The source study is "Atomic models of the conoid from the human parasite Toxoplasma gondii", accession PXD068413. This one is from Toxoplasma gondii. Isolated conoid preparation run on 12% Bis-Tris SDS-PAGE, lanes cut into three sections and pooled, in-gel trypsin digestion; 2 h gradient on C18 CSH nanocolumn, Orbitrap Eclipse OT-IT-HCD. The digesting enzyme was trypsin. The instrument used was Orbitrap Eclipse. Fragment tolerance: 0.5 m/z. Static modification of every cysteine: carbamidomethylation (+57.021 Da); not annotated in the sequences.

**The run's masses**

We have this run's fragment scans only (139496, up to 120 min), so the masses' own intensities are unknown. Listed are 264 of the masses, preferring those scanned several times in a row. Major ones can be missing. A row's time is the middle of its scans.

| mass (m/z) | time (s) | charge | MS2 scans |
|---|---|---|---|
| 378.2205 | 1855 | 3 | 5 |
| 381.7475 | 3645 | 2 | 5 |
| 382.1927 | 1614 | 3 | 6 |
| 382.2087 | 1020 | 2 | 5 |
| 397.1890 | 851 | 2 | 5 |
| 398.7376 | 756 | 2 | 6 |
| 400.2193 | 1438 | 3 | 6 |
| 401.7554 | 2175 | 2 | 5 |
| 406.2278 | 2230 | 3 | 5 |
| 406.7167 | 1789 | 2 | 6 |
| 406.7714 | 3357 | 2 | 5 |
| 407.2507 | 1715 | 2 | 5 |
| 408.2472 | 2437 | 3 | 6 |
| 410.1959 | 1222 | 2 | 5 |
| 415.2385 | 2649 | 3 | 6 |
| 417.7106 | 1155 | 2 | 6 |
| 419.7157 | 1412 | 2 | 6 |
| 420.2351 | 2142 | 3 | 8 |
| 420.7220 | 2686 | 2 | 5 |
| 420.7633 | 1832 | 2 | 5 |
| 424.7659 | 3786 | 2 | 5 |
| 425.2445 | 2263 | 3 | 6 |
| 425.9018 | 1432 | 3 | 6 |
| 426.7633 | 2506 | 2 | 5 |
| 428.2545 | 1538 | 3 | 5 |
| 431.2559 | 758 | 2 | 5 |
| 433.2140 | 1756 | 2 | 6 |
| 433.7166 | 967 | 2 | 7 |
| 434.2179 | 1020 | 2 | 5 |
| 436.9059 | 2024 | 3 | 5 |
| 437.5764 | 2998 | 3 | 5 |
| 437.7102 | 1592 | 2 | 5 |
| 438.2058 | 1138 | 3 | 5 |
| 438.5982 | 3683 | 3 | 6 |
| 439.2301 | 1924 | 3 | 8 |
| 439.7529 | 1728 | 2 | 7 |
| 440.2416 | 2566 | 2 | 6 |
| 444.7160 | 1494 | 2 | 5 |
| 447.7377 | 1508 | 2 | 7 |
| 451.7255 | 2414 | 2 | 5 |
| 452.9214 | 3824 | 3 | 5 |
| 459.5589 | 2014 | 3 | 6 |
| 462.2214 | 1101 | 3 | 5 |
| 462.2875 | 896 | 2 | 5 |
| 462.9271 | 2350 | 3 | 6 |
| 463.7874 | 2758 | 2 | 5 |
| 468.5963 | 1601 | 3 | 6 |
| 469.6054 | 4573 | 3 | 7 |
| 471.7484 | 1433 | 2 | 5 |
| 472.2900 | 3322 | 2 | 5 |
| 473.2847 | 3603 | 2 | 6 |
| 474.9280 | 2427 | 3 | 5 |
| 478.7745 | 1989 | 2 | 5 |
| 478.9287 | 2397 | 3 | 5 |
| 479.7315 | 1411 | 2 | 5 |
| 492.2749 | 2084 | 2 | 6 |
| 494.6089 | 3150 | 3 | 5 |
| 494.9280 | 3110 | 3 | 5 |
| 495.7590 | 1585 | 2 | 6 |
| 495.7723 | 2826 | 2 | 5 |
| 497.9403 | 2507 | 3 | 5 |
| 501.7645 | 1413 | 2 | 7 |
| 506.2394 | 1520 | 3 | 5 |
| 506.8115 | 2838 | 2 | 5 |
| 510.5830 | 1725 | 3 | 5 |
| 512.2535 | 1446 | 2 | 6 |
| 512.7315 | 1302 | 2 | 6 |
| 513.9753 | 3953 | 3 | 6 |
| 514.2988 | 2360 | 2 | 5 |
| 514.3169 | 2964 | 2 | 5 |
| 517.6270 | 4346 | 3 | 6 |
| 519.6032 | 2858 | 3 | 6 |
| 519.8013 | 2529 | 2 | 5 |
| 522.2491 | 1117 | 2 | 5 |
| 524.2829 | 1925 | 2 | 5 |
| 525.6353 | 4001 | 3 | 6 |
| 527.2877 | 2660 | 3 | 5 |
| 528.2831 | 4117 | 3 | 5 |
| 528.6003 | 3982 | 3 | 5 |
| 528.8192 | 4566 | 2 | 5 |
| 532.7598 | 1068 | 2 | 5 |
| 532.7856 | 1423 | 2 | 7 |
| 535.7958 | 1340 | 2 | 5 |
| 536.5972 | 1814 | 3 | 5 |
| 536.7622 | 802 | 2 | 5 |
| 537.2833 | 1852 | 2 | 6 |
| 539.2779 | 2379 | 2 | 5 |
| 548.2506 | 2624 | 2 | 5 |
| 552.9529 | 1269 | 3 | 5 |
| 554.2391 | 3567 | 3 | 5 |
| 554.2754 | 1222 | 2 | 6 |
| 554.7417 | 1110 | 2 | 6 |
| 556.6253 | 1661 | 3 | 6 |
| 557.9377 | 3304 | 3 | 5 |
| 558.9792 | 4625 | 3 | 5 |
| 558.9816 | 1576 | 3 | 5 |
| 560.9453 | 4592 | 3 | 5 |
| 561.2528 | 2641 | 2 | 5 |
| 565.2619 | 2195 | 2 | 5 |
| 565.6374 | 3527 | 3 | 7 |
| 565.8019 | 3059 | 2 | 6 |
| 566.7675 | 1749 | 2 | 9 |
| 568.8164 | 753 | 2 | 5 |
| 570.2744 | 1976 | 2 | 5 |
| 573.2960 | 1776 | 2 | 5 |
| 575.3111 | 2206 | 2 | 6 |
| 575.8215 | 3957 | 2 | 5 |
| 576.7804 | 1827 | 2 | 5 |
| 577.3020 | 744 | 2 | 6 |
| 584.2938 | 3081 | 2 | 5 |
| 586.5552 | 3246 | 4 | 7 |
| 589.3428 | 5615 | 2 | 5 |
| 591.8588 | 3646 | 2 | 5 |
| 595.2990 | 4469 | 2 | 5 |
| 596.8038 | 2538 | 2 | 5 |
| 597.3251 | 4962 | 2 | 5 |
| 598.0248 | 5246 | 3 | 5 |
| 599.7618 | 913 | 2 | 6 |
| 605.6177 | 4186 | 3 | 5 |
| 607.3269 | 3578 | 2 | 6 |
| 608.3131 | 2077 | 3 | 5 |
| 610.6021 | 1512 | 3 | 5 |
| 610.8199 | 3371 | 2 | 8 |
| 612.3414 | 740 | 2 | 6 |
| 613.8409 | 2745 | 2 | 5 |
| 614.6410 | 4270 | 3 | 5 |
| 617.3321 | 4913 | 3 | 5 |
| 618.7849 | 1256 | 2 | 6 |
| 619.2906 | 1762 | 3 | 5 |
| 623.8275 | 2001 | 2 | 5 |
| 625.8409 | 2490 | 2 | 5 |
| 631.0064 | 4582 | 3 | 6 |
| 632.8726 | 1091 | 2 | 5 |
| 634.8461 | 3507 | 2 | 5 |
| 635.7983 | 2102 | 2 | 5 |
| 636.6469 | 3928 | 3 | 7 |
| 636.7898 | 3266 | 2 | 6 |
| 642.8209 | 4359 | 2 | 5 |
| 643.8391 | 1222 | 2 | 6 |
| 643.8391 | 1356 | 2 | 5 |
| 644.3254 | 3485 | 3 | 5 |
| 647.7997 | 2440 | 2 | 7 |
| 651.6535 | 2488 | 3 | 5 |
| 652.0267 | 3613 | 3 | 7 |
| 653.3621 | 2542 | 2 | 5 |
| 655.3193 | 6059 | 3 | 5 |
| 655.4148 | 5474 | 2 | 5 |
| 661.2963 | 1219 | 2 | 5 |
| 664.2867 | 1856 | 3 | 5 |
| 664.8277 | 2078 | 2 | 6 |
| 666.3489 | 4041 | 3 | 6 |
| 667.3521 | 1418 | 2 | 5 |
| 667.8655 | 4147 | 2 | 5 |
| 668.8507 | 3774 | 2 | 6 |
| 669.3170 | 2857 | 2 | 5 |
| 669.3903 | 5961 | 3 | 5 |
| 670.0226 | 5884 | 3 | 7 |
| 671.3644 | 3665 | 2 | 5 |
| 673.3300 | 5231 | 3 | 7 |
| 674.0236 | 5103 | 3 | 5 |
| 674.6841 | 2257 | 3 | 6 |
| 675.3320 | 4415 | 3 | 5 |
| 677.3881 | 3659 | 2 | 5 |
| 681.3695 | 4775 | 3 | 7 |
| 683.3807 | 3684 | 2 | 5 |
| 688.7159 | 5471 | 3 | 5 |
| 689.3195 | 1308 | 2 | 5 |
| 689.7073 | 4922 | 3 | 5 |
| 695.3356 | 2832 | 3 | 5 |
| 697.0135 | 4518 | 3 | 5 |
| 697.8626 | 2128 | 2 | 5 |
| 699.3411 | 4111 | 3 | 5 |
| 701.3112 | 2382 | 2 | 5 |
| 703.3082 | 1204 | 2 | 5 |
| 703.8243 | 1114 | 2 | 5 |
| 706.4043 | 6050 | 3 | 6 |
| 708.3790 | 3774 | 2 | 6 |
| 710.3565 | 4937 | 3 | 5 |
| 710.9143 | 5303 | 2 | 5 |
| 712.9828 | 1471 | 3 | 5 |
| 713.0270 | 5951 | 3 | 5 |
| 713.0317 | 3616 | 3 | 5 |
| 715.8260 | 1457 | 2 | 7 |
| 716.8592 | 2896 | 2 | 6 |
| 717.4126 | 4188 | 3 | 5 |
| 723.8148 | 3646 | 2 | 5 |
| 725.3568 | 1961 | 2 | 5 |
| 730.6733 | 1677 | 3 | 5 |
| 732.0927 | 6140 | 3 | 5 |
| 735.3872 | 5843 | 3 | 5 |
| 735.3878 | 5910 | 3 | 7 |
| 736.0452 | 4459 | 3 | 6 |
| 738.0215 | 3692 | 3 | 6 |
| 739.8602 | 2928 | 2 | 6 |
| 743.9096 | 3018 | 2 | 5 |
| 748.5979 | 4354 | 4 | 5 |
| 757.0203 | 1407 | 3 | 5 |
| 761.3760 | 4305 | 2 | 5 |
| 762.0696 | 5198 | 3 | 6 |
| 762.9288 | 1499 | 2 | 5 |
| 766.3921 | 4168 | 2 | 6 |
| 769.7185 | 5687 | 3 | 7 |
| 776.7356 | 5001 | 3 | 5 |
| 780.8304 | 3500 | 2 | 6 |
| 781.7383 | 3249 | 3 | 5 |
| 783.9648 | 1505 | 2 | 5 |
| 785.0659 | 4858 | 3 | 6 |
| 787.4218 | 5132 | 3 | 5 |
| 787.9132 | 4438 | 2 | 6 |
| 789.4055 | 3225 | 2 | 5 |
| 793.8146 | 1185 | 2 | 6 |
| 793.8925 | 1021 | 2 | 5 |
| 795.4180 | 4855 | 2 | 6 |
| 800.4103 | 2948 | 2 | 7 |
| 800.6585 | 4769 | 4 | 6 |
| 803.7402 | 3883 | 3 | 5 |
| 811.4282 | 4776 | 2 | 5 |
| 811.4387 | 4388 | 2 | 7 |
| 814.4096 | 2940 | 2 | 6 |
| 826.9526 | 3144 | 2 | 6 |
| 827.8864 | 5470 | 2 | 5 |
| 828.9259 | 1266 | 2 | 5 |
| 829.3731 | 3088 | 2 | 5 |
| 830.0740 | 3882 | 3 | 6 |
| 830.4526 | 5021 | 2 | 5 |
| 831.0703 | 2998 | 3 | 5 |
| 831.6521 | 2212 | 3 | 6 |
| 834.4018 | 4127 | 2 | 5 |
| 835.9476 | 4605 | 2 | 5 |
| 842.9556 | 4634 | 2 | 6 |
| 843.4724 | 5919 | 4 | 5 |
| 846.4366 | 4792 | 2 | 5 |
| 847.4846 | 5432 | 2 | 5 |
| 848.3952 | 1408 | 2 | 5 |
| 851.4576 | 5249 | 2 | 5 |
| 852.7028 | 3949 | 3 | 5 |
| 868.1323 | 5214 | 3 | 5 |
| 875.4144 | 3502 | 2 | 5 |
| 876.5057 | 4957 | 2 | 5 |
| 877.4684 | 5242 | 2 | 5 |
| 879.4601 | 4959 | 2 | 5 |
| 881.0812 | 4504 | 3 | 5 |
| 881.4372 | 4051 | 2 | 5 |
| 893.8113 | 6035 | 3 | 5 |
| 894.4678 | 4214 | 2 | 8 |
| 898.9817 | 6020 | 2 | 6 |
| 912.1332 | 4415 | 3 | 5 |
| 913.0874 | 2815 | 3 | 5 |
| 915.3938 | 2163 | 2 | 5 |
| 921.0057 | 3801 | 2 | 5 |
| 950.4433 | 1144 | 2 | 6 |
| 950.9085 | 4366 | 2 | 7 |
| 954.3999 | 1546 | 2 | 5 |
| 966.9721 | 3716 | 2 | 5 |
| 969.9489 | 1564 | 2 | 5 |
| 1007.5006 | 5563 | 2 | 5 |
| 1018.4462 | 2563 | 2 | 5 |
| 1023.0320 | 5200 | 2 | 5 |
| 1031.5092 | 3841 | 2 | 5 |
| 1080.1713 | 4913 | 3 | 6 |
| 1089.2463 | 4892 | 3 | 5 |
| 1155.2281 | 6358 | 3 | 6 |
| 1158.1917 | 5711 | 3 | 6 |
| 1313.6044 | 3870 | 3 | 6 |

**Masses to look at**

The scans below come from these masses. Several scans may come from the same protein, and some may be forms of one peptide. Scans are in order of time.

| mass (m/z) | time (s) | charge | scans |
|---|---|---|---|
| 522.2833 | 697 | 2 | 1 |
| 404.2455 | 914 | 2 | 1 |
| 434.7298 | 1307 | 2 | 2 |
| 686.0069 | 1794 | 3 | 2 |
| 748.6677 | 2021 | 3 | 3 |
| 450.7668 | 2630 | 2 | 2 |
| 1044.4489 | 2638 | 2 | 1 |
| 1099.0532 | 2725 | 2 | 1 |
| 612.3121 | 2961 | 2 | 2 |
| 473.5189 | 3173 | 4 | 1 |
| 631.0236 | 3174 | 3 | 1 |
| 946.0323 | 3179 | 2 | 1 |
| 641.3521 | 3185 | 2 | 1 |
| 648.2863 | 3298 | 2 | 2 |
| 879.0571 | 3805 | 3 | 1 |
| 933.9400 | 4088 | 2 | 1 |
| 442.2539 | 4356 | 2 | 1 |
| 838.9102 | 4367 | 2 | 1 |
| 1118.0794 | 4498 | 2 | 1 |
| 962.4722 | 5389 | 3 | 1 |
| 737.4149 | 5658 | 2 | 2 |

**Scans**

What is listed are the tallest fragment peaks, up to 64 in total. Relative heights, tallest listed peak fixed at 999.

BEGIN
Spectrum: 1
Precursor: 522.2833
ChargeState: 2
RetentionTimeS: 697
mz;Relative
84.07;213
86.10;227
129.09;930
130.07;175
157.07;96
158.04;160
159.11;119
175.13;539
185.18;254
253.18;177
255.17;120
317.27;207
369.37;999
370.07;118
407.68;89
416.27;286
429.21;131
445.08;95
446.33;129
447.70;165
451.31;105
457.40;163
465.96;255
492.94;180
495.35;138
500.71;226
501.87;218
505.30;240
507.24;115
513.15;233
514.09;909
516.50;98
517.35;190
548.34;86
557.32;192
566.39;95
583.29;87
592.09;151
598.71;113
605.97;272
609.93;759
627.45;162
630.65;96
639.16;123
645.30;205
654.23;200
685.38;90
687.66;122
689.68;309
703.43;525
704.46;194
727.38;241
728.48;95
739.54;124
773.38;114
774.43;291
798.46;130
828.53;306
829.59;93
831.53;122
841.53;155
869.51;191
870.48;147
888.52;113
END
Possible peptides:
1. IREQAEAAR | 0.99
Fragment matches: y1-H2O (157.07) | y1 (175.13) | b2-NH3 (253.18) | y3 (317.27) | y4-NH3 (429.21) | y4 (446.33) | y8^2+ (465.96) | p-NH3^2+ (514.09) | y5 (517.35) | y6 (645.30) | b6 (727.38) | b6 isotope (728.48) | y7 (774.43) | b7 (798.46) | b8 (869.51)

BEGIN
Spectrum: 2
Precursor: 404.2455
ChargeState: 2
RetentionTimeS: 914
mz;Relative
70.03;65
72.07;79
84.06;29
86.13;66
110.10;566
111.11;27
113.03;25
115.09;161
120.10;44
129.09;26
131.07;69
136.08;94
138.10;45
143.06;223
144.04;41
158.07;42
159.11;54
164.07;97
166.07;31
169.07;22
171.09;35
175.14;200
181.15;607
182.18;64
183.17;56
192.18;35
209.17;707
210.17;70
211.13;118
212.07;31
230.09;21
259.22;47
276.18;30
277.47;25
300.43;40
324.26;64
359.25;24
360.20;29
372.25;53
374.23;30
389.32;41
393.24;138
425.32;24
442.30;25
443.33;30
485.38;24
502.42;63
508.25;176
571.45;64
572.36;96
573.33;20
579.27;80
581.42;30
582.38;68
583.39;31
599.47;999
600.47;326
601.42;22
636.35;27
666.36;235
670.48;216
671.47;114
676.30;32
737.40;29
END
Possible peptides:
1. HAPLLTR | 0.99
Fragment matches: P immonium (70.03) | L/I immonium (86.13) | y1 (175.14) | a2 (181.15) | b2 (209.17) | y2-NH3 (259.22) | y2 (276.18) | y3-NH3 (372.25) | y3 (389.32) | y4-NH3 (485.38) | y4 (502.42) | y5-H2O (581.42) | y5-NH3 (582.38) | y5-NH3 isotope (583.39) | y5 (599.47) | y5 isotope (600.47) | y6 (670.48) | y6 isotope (671.47)

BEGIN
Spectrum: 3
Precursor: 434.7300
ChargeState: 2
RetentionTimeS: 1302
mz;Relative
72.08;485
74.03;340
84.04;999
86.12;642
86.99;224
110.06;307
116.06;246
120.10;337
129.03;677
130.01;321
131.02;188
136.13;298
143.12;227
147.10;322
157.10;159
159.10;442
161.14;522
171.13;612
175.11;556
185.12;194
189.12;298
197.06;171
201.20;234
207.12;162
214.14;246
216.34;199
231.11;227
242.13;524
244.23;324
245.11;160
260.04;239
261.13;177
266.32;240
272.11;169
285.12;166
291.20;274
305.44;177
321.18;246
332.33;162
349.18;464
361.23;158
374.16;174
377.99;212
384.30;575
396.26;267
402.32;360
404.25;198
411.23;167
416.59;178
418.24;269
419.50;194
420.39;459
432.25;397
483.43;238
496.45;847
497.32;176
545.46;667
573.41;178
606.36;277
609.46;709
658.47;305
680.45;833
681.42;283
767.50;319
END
Possible peptides:
1. TSALFSSR | 0.99
Fragment matches: a1 (74.03) | L/I immonium (86.12) | F immonium (120.10) | y1-H2O (157.10) | a2 (161.14) | b2-H2O (171.13) | y1 (175.11) | b2 (189.12) | b3-H2O (242.13) | b3 (260.04) | y5^2+ (305.44) | y3 (349.18) | y7^2+ (384.30) | y4 (496.45) | y4 isotope (497.32) | y5 (609.46) | y6 (680.45) | y6 isotope (681.42) | y7 (767.50)

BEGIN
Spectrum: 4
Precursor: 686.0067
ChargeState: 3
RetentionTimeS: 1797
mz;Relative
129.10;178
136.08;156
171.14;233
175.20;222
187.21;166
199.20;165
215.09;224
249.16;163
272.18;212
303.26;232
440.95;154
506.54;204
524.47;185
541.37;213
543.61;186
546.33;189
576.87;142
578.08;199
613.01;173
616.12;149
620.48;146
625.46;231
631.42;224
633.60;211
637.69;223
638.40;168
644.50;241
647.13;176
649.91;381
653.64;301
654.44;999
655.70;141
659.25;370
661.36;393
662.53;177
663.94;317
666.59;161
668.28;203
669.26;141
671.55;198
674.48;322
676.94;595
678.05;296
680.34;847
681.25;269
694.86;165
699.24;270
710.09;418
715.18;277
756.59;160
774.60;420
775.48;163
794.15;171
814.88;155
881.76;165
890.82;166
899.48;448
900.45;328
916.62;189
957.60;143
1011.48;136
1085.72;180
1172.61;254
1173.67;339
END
Possible peptides:
1. QANDRPEAEASLLDKDAGR | 0.90
Fragment matches: y1 (175.20) | y2-NH3 or b4^2+ (215.09) | y3 (303.26) | b9^2+ (506.54) | y15^3+ (543.61) | y5 (546.33) | y6 (661.36) | y6 isotope (662.53) | p-H2O^3+ (680.34) | y7 (774.60) | y7 isotope (775.48) | y15^2+ (814.88) | b9 (1011.48)

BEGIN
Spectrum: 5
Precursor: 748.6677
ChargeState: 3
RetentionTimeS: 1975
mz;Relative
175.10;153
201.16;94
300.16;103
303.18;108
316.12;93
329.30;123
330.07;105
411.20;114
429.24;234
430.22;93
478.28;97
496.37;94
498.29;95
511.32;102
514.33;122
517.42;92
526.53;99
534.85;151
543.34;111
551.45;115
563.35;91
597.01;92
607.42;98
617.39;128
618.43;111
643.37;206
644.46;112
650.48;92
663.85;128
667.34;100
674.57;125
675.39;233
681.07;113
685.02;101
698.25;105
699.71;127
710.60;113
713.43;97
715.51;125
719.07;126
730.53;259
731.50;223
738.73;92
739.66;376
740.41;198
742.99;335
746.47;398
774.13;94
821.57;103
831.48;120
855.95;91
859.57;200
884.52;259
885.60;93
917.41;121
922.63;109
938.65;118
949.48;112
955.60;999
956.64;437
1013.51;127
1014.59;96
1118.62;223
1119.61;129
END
Possible peptides:
1. RGSSESAAIGSDLEADM[+15.9949]QM[+15.9949]TR | 0.99
Fragment matches: y1 (175.10) | b5 (517.42) | y4 (551.45) | b13-H2O^2+ (607.42) | b7 (675.39) | b14^2+ (681.07) | y5 (698.25) | p-H2O^3+ (742.99) | b8 (746.47) | b16^2+ (774.13) | b9 (859.57) | y7 (884.52) | y7 isotope (885.60) | y8 (1013.51) | y8 isotope (1014.59) | b12 (1118.62) | b12 isotope (1119.61)

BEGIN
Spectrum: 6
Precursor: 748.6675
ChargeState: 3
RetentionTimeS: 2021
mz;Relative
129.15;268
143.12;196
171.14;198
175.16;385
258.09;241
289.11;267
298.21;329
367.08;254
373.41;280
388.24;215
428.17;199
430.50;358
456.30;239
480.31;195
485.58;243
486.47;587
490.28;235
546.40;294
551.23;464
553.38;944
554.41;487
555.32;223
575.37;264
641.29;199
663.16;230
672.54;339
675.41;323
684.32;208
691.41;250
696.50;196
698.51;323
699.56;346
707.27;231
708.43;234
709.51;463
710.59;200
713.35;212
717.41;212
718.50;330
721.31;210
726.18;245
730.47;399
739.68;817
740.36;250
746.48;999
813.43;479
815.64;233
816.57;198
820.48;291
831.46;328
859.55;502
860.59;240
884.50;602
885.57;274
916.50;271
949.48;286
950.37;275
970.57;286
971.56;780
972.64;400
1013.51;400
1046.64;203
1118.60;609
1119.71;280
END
Same precursor as scan 5. Recurring here: that scan's b8, b9, b12, y1, y4, y5, y7 and y8.
Possible peptides:
1. RGSSESAAIGSDLEADM[+15.9949]QM[+15.9949]TR | 0.99
Fragment matches: a1 (129.15) | y1 (175.16) | b4 (388.24) | b9^2+ (430.50) | y4 (551.23) | b7 (675.41) | y5 (698.51) | b8 (746.48) | y6 (813.43) | b9 (859.55) | b9 isotope (860.59) | y7 (884.50) | y7 isotope (885.57) | b10 (916.50) | y8 (1013.51) | b12 (1118.60) | b12 isotope (1119.71)

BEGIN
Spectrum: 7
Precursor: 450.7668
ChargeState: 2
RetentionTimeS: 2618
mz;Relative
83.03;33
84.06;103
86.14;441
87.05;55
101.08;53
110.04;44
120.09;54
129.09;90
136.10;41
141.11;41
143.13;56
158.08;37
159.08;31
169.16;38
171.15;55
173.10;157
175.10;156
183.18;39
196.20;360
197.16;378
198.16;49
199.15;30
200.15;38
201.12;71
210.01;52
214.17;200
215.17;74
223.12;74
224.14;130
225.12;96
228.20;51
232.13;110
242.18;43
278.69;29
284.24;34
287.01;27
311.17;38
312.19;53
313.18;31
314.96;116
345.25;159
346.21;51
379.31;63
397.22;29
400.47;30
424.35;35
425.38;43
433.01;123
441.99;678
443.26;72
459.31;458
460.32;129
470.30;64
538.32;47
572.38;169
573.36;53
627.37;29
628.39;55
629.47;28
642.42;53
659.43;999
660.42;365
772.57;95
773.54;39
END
Possible peptides:
1. QLSLNLGR | 0.99
Fragment matches: L/I immonium (86.14) | a1 (101.08) | y1-NH3 (158.08) | y1 (175.10) | a2 or y2-H2O (214.17) | b2-H2O (224.14) | y2 (232.13) | b2 (242.18) | b3-H2O (311.17) | b3-NH3 (312.19) | y3 (345.25) | b4-H2O (424.35) | p-H2O^2+ (441.99) | y4 (459.31) | y4 isotope (460.32) | b5-H2O (538.32) | y5 (572.38) | y5 isotope (573.36) | y6-NH3 (642.42) | y6 (659.43) | y6 isotope (660.42) | y7 (772.57) | y7 isotope (773.54)

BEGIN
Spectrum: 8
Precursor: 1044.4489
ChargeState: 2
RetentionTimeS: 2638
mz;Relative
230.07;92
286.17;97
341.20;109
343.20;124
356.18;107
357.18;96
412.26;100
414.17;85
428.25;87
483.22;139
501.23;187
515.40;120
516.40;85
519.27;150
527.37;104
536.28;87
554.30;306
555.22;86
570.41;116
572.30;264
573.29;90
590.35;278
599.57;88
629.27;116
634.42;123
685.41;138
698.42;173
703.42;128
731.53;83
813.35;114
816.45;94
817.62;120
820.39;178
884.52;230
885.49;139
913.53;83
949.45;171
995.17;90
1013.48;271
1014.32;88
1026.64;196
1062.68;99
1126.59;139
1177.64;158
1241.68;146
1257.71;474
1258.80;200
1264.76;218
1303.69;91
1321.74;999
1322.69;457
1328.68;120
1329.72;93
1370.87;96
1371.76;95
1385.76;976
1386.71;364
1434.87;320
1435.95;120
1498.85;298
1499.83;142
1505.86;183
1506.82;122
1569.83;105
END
Compared with scan 6, the neutral mass is about 156.10 Da lighter. Shared peaks include scan 6's y5, y6, y7 and y8. Shifted by that mass: scan 6's b7 to 519.27 (b6 here), b8 to 590.35 (b7 here), b9 to 703.42 (b8 here).
Possible peptides:
1. GSSESAAIGSDLEADM[+15.9949]QM[+15.9949]TR | 0.99
Fragment matches: b4-H2O (343.20) | b6-H2O (501.23) | b6 (519.27) | b7-H2O (572.30) | b7-H2O isotope (573.29) | b7 (590.35) | b8-H2O (685.41) | y5 (698.42) | b8 (703.42) | y6 (813.35) | y7 (884.52) | y7 isotope (885.49) | y8 (1013.48) | y8 isotope (1014.32) | y9 (1126.59) | y10 (1241.68) | b14-H2O (1257.71) | b14-H2O isotope (1258.80) | y11 (1328.68) | y11 isotope (1329.72) | y12 (1385.76) | y12 isotope (1386.71) | y13 (1498.85) | y13 isotope (1499.83) | y14 (1569.83)

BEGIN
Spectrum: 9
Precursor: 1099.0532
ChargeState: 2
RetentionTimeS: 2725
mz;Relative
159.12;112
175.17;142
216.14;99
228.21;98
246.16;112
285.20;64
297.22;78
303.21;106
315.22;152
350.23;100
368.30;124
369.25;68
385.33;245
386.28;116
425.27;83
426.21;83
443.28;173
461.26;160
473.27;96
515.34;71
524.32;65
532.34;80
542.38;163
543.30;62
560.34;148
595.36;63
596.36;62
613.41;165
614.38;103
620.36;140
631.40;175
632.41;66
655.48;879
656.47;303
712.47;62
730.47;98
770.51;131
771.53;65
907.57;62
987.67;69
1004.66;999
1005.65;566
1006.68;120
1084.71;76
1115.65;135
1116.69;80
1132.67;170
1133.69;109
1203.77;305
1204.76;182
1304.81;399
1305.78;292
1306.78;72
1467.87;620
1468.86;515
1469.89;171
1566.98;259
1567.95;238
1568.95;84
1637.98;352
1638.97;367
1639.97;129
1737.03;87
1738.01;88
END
Possible peptides:
1. SASSQVAVYTAQPHDGGGVPLR | 0.99
Fragment matches: b2 (159.12) | y1 (175.17) | b3-H2O (228.21) | b3 (246.16) | b4-H2O (315.22) | y3-NH3 (368.30) | y3 (385.33) | b5-H2O (443.28) | b5 (461.26) | y5-NH3 (524.32) | a6 (532.34) | b6-H2O (542.38) | b6 (560.34) | b7-H2O (613.41) | b7 (631.40) | b7 isotope (632.41) | y7 (655.48) | y7 isotope (656.47) | b8-H2O (712.47) | b8 (730.47) | y8 (770.51) | y8 isotope (771.53) | y9 (907.57) | y10-NH3 (987.67) | y10 (1004.66) | y10 isotope (1005.65) | y11-NH3 (1115.65) | y11-NH3 isotope (1116.69) | y11 (1132.67) | y11 isotope (1133.69) | y12 (1203.77) | y12 isotope (1204.76) | y13 (1304.81) | y13 isotope (1305.78) | y14 (1467.87) | y14 isotope (1468.86) | y15 (1566.98) | y15 isotope (1567.95) | y16 (1637.98) | y16 isotope (1638.97) | y17 (1737.03) | y17 isotope (1738.01)

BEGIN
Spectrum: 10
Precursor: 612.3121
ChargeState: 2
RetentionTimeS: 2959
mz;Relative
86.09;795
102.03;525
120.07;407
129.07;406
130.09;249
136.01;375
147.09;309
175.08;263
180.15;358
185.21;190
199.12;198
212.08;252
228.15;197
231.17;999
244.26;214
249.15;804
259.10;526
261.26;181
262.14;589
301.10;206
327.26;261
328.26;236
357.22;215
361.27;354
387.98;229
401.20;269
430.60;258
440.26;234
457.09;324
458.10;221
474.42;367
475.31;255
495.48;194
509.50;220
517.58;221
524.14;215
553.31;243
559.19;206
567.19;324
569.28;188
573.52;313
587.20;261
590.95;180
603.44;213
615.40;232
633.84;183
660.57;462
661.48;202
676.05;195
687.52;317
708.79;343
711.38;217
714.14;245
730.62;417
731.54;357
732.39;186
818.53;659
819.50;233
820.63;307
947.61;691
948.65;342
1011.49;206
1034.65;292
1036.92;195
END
Possible peptides:
1. EFESASVLVDK | 0.99
Fragment matches: L/I immonium (86.09) | a1 (102.03) | F immonium (120.07) | y1 (147.09) | y2-H2O (244.26) | a2 (249.15) | y2 (262.14) | y3 (361.27) | y4 (474.42) | y5 (573.52) | p-H2O^2+ (603.44) | y6 (660.57) | y6 isotope (661.48) | y7 (731.54) | y8 (818.53) | y8 isotope (819.50) | y9 (947.61) | y9 isotope (948.65)

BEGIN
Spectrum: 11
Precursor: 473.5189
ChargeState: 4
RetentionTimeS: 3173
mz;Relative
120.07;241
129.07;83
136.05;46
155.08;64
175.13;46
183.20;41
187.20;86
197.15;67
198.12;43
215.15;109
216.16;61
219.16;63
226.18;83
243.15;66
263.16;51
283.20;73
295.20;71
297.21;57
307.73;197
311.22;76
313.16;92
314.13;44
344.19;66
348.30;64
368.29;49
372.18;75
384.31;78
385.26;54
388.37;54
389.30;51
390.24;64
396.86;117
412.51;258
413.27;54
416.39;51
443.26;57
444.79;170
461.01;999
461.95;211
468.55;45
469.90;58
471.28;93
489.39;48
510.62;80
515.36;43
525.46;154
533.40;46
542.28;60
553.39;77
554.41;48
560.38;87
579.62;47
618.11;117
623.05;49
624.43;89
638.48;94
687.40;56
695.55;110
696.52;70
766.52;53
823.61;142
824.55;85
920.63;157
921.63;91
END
Possible peptides:
1. ELFVAPSQVPGAAAHLRK | 0.99
Fragment matches: F immonium (120.07) | a2 (215.15) | b2 (243.15) | y9^3+ (307.73) | y6^2+ (348.30) | b3 (390.24) | y8^2+ or y12^3+ (412.51) | y3 (416.39) | y13^3+ (444.79) | y9^2+ (461.01) | b4-H2O (471.28) | b4 (489.39) | y10^2+ (510.62) | y4 (553.39) | b5 (560.38) | y12^2+ (618.11) | y5 (624.43) | y6 (695.55) | y7 (766.52) | y8 (823.61) | y8 isotope (824.55) | y9 (920.63) | y9 isotope (921.63)

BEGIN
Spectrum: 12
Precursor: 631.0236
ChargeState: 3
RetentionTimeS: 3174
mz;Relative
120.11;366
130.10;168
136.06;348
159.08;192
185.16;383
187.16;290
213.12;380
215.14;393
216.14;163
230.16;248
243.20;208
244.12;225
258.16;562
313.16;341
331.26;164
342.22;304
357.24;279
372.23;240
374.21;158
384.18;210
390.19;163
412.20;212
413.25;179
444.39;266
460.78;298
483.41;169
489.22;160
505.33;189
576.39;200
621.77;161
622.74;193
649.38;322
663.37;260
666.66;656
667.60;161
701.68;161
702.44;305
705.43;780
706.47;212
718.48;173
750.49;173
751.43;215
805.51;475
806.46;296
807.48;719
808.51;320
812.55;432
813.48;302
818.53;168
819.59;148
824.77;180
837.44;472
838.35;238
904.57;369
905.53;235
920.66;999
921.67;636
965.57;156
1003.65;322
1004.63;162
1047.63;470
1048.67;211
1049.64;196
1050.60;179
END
The same neutral mass as scan 11, in a different charge state and at about the same time. The peaks in common include that scan's b2, b3, b4, y9 and y9^2+.
Possible peptides:
1. ELFVAPSQVPGAAAHLRK | 0.90
Fragment matches: F immonium (120.11) | y1-NH3 (130.10) | a2 (215.14) | b2 (243.20) | b3-H2O (372.23) | b3 (390.19) | y8^2+ or y12^3+ (412.20) | y9^2+ (460.78) | b4 (489.22) | y13^2+ (666.66) | y15^2+ (751.43) | y8-H2O (805.51) | y8-H2O isotope (806.46) | y9 (920.66) | y9 isotope (921.67)

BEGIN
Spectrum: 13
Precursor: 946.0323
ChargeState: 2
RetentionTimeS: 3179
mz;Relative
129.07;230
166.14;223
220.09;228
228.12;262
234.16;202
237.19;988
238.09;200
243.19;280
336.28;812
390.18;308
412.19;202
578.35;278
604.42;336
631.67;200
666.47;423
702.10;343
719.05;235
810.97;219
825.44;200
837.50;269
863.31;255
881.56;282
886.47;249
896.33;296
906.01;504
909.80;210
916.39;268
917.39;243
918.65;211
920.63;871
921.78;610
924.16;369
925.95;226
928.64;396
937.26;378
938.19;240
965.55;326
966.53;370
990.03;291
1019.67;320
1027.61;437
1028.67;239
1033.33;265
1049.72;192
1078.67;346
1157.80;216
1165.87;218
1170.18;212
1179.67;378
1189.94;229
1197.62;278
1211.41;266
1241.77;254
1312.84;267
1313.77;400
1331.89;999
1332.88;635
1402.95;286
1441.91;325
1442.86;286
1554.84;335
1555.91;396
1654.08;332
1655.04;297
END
The same neutral mass as scan 12, at another charge and at about the same time. Recurring here: that scan's b2, b3, y9 and y13^2+.
Possible peptides:
1. ELFVAPSQVPGAAAHLRK | 0.90
Fragment matches: y1-H2O (129.07) | b2 (243.19) | b3 (390.18) | y13^2+ (666.47) | y14^2+ (702.10) | y16^2+ (825.44) | y17^2+ (881.56) | y9 (920.63) | y9 isotope (921.78) | p-H2O^2+ (937.26) | y10 (1019.67) | b12-NH3 (1179.67) | y13 (1331.89) | y13 isotope (1332.88) | y14 (1402.95)

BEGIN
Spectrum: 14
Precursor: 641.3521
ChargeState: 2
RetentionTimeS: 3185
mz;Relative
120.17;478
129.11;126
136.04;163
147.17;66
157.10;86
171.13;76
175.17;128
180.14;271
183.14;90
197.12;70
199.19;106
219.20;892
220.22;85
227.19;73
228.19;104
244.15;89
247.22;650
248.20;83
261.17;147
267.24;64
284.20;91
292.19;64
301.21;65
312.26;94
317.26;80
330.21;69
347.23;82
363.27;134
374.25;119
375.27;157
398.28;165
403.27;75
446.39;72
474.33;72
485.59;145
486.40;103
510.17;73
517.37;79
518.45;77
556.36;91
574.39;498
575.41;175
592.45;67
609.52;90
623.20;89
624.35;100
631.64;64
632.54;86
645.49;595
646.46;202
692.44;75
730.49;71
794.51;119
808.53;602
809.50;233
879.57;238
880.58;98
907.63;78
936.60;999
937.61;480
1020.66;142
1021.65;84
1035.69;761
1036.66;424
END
Possible peptides:
1. FVVGAYAGTVAAR | 0.99
Fragment matches: Y immonium (136.04) | y1 (175.17) | a2 (219.20) | y2-H2O (228.19) | b2 (247.22) | y3 (317.26) | a4 (375.27) | y4-H2O (398.28) | b4 (403.27) | a5 (446.39) | b5 (474.33) | y5 (517.37) | y6 (574.39) | y6 isotope (575.41) | p-H2O^2+ (632.54) | y7 (645.49) | y7 isotope (646.46) | y8 (808.53) | y8 isotope (809.50) | y9 (879.57) | y9 isotope (880.58) | y10 (936.60) | y10 isotope (937.61) | y11 (1035.69)

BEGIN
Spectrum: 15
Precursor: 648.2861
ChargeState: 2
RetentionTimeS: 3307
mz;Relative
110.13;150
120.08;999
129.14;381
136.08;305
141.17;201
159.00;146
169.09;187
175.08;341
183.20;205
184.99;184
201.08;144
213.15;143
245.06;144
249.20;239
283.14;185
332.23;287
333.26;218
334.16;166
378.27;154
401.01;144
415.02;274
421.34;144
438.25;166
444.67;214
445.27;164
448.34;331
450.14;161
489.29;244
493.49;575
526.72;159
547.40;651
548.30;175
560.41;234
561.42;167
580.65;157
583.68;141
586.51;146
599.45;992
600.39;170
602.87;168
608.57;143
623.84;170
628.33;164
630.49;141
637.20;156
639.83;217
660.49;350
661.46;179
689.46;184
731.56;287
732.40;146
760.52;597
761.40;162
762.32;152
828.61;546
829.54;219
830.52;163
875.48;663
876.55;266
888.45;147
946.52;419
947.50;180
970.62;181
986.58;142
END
Possible peptides:
1. DSFADAEAWQR | 0.99
Fragment matches: F immonium (120.08) | a2 or y1 (175.08) | b3-H2O (332.23) | b4 (421.34) | y7^2+ (438.25) | y3 (489.29) | y9^2+ (547.40) | y4 (560.41) | y5 (689.46) | y6 (760.52) | y6 isotope (761.40) | y7 (875.48) | y7 isotope (876.55) | y8 (946.52) | y8 isotope (947.50)

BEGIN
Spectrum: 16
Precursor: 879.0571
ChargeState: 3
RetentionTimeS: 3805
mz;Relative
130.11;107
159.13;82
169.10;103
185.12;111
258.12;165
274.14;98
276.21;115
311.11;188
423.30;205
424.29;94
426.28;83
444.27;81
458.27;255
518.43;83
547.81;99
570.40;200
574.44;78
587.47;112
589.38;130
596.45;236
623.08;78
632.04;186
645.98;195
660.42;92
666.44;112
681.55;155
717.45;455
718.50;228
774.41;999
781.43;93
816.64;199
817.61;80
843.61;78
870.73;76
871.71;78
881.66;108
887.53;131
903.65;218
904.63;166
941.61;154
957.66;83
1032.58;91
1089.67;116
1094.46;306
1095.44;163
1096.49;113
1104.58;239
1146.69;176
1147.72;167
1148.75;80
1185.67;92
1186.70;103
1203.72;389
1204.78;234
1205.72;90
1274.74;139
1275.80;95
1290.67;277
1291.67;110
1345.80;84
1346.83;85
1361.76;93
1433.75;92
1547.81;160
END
Possible peptides:
1. DWM[+15.9949]GSDRDDPVAAGGGESVGAALEEK | 0.99
Fragment matches: W immonium (159.13) | a2 (274.14) | y2 (276.21) | y4 (518.43) | b9^2+ (547.81) | y5 (589.38) | b10^2+ (596.45) | b11^2+ (645.98) | y6 (660.42) | b12^2+ (681.55) | y7 (717.45) | y7 isotope (718.50) | y8 (816.64) | y8 isotope (817.61) | y9 (903.65) | y10 (1032.58) | y11 (1089.67) | b9 (1094.46) | b9 isotope (1095.44) | y12 (1146.69) | y13-H2O (1185.67) | y13-NH3 (1186.70) | y13 (1203.72) | y13 isotope (1204.78) | y14 (1274.74) | y14 isotope (1275.80) | b11 (1290.67) | b11 isotope (1291.67) | y15 (1345.80) | y15 isotope (1346.83) | b12 (1361.76)

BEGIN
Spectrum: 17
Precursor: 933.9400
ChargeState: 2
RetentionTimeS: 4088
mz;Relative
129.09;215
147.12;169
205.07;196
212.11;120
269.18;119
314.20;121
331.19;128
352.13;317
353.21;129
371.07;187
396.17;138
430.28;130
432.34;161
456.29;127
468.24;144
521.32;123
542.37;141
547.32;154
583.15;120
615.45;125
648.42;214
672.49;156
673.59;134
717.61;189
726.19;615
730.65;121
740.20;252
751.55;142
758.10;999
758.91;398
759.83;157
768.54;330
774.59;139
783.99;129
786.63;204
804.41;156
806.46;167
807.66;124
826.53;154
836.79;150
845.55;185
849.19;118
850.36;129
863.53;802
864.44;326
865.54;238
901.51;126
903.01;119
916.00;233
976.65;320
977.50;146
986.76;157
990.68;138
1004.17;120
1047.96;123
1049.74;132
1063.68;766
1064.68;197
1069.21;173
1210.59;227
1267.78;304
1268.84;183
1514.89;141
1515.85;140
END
Possible peptides:
1. DESGPNGFSIGSATDTALK | 0.99
Fragment matches: y1-H2O (129.09) | y1 (147.12) | b3-H2O (314.20) | y3 (331.19) | y4 (432.34) | b5-H2O (468.24) | y5 (547.32) | y6 (648.42) | y15^2+ (740.20) | y16^2+ (768.54) | b8 (804.41) | y8 (806.46) | y9-H2O (845.55) | y9 (863.53) | y9 isotope (864.44) | y10 (976.65) | y10 isotope (977.50) | y11 (1063.68) | y11 isotope (1064.68) | y12 (1210.59) | y13 (1267.78) | y13 isotope (1268.84)

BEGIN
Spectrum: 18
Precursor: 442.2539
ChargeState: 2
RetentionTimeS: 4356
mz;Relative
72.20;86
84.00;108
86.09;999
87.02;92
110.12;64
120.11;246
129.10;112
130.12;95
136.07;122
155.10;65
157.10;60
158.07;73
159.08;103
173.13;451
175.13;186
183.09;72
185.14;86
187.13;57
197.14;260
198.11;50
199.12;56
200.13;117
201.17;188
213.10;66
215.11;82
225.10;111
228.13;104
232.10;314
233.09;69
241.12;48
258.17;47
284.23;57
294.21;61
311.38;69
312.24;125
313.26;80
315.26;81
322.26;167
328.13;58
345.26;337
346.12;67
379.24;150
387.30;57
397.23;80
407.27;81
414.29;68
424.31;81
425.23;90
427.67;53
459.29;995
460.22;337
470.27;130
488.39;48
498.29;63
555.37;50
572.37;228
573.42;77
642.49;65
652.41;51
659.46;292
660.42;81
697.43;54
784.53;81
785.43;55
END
Relative to scan 7, this peptide measures about 17.03 Da lighter. Shared peaks include scan 7's y1, y2, y3, y4, y5 and y6. Shifted by that mass: scan 7's b2 to 225.10.
Possible peptides:
1. [-17.0265]-QLSLNLGR | 0.99
Fragment matches: a1 (84.00) | L/I immonium (86.09) | y1-H2O (157.10) | y1-NH3 (158.07) | y1 (175.13) | a2 (197.14) | y2-NH3 (215.11) | b2 (225.10) | y2 (232.10) | a3 (284.23) | b3-H2O (294.21) | b3 (312.24) | y3-NH3 (328.13) | y3 (345.26) | a4 (397.23) | b4-H2O (407.27) | b4 (425.23) | y4 (459.29) | y4 isotope (460.22) | y5-NH3 (555.37) | y5 (572.37) | y5 isotope (573.42) | b6 (652.41) | y6 (659.46) | y6 isotope (660.42)

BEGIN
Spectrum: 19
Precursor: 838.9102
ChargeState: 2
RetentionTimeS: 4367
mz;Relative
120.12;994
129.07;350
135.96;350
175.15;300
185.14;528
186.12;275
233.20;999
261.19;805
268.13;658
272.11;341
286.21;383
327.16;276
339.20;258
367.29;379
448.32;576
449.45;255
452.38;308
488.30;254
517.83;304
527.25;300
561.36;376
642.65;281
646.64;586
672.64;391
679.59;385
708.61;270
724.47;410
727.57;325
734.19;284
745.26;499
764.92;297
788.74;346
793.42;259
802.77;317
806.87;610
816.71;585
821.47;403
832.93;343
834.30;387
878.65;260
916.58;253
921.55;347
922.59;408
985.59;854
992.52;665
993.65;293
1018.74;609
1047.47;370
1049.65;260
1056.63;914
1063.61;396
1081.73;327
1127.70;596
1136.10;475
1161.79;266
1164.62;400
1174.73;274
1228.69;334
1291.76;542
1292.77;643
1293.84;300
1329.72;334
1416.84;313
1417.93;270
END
Possible peptides:
1. FLSTTAANM[+15.9949]YLCIR | 0.99
Fragment matches: y1 (175.15) | a2 (233.20) | b2 (261.19) | y3 (448.32) | y4 (561.36) | y5 (724.47) | y7 (985.59) | y8 (1056.63) | y9 (1127.70) | y10 (1228.69) | y11 (1329.72) | y12 (1416.84) | y12 isotope (1417.93)

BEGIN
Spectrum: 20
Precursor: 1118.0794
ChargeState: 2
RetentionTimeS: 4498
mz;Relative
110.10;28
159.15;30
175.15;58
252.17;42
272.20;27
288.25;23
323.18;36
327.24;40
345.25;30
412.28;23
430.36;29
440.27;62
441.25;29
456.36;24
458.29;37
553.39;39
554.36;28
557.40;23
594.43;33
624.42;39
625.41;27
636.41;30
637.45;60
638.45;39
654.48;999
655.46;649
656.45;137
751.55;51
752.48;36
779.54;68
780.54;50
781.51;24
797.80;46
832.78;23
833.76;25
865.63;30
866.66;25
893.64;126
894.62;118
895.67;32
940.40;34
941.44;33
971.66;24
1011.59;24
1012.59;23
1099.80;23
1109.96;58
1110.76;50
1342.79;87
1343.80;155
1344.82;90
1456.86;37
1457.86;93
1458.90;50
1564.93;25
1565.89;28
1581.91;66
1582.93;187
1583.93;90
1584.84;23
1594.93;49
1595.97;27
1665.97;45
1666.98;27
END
Possible peptides:
1. SVTGLLAHNPFQNSDPPTALR | 0.99
Fragment matches: H immonium (110.10) | a2 (159.15) | y1 (175.15) | b4-H2O (327.24) | b4 (345.25) | a5 (430.36) | b5-H2O (440.27) | b5 (458.29) | b6-H2O (553.39) | y5 (557.40) | b7-H2O (624.42) | y6-H2O (636.41) | y6-NH3 (637.45) | y6 (654.48) | b8 (779.54) | a9 (865.63) | b9 (893.64) | y12 (1342.79) | y13 (1456.86) | b15-NH3 (1564.93) | b15-NH3 isotope (1565.89) | b15 (1581.91)

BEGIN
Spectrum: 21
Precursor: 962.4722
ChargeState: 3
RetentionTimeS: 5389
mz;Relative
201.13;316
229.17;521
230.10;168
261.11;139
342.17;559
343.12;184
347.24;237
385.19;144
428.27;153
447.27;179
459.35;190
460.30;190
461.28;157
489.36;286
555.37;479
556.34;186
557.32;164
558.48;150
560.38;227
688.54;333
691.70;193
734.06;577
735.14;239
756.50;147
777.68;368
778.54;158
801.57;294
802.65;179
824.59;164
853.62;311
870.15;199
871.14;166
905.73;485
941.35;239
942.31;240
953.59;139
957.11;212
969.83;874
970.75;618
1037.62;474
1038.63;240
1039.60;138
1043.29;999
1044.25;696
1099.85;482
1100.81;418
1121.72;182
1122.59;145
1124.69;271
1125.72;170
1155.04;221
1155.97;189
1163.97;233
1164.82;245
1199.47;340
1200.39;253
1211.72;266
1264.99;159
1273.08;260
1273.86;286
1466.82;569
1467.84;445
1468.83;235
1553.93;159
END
Possible peptides:
1. DIIFAQLFGAANASPSASSPSPCHGVAGR | 0.99
Fragment matches: a2 (201.13) | b2 (229.17) | y5 (459.35) | b4 (489.36) | b5 (560.38) | b6 (688.54) | y15^2+ (734.06) | y7 (756.50) | y16^2+ (777.68) | b7 (801.57) | y8 (853.62) | y18^2+ (870.15) | y19^2+ (905.73) | y20^2+ (941.35) | y21^2+ (969.83) | y10 (1037.62) | y10 isotope (1038.63) | y22^2+ (1043.29) | y23^2+ (1099.85) | y11 (1124.69) | y11 isotope (1125.72) | y24^2+ (1163.97) | y25^2+ (1199.47) | y12 (1211.72) | y26^2+ (1273.08) | y15 (1466.82) | y15 isotope (1467.84) | y16 (1553.93)

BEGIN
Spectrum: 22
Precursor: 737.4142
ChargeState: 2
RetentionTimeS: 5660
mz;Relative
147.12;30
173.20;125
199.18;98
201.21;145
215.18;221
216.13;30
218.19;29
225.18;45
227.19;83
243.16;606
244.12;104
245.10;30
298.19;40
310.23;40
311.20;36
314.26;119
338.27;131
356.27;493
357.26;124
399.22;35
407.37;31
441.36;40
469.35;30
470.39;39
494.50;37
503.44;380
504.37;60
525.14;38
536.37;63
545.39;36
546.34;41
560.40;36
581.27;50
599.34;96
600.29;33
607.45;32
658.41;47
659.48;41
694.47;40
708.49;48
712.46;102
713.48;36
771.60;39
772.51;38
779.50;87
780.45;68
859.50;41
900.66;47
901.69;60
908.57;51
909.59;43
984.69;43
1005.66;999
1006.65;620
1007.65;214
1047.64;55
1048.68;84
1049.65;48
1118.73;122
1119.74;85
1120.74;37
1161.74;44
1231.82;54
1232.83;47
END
Possible peptides:
1. ELLLPEATAELFK | 0.99
Fragment matches: y1 (147.12) | a2 (215.18) | b2-H2O (225.18) | b2 (243.16) | b3-H2O (338.27) | b3 (356.27) | b3 isotope (357.26) | y3 (407.37) | a4 (441.36) | b4 (469.35) | y9^2+ (503.44) | y4 (536.37) | y5 (607.45) | y6 (708.49) | y7 (779.50) | y8 (908.57) | y9 (1005.66) | y9 isotope (1006.65) | y10 (1118.73) | y10 isotope (1119.74) | y11 (1231.82) | y11 isotope (1232.83)

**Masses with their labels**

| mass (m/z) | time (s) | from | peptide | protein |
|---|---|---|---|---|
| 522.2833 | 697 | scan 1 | IREQAEAAR | ROP14 |
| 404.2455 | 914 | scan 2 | HAPLLTR | ROP14 |
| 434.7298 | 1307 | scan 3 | TSALFSSR | Mitochondrial carrier superfamily protein (A0A125YFT1) |
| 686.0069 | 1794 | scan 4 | QANDRPEAEASLLDKDAGR | ROP14 |
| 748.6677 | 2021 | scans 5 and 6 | RGSSESAAIGSDLEADM[+15.9949]QM[+15.9949]TR | Mitochondrial carrier superfamily protein (A0A125YFT1) |
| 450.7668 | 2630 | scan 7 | QLSLNLGR | ROP14 |
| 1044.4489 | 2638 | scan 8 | GSSESAAIGSDLEADM[+15.9949]QM[+15.9949]TR | Mitochondrial carrier superfamily protein (A0A125YFT1) |
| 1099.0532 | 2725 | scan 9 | SASSQVAVYTAQPHDGGGVPLR | ROP14 |
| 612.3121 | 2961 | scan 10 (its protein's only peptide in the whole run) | EFESASVLVDK | Uncharacterized protein (S8F116) (rests on one peptide) |
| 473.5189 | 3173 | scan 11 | ELFVAPSQVPGAAAHLRK | ROP14 |
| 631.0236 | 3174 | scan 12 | ELFVAPSQVPGAAAHLRK | ROP14 |
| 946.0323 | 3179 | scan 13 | ELFVAPSQVPGAAAHLRK | ROP14 |
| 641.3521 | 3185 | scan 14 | FVVGAYAGTVAAR | Mitochondrial carrier superfamily protein (A0A125YFT1) |
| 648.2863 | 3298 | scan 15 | DSFADAEAWQR | ROP14 |
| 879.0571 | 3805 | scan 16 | DWM[+15.9949]GSDRDDPVAAGGGESVGAALEEK | Mitochondrial carrier superfamily protein (A0A125YFT1) |
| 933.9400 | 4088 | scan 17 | DESGPNGFSIGSATDTALK | ROP14 |
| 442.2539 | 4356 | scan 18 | [-17.0265]-QLSLNLGR | ROP14 |
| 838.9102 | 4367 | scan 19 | FLSTTAANM[+15.9949]YLCIR | Mitochondrial carrier superfamily protein (A0A125YFT1) |
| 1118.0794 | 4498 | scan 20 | SVTGLLAHNPFQNSDPPTALR | ROP14 |
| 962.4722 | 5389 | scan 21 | DIIFAQLFGAANASPSASSPSPCHGVAGR | Mitochondrial carrier superfamily protein (A0A125YFT1) |
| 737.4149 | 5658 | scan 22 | ELLLPEATAELFK | Mitochondrial carrier superfamily protein (A0A125YFT1) |

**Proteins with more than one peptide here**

- Scans 1, 2, 4, 7, 9, 11, 12, 13, 15, 17, 18 and 20: 9 peptides of Rhoptry protein ROP14 (ROP14, A0A125YXB1). These scans cover residues 20-38, 49-56, 134-144, 414-432, 727-747, 775-792, 863-871 and 1028-1056 of its 1061 residues.
- Scans 3, 5, 6, 8, 14, 16, 19, 21 and 22: 8 peptides of Mitochondrial carrier superfamily protein (TGME49_216660, A0A125YFT1). These scans cover residues 82-89, 176-202, 204-232, 294-314, 336-361 and 418-430 of its 461 residues.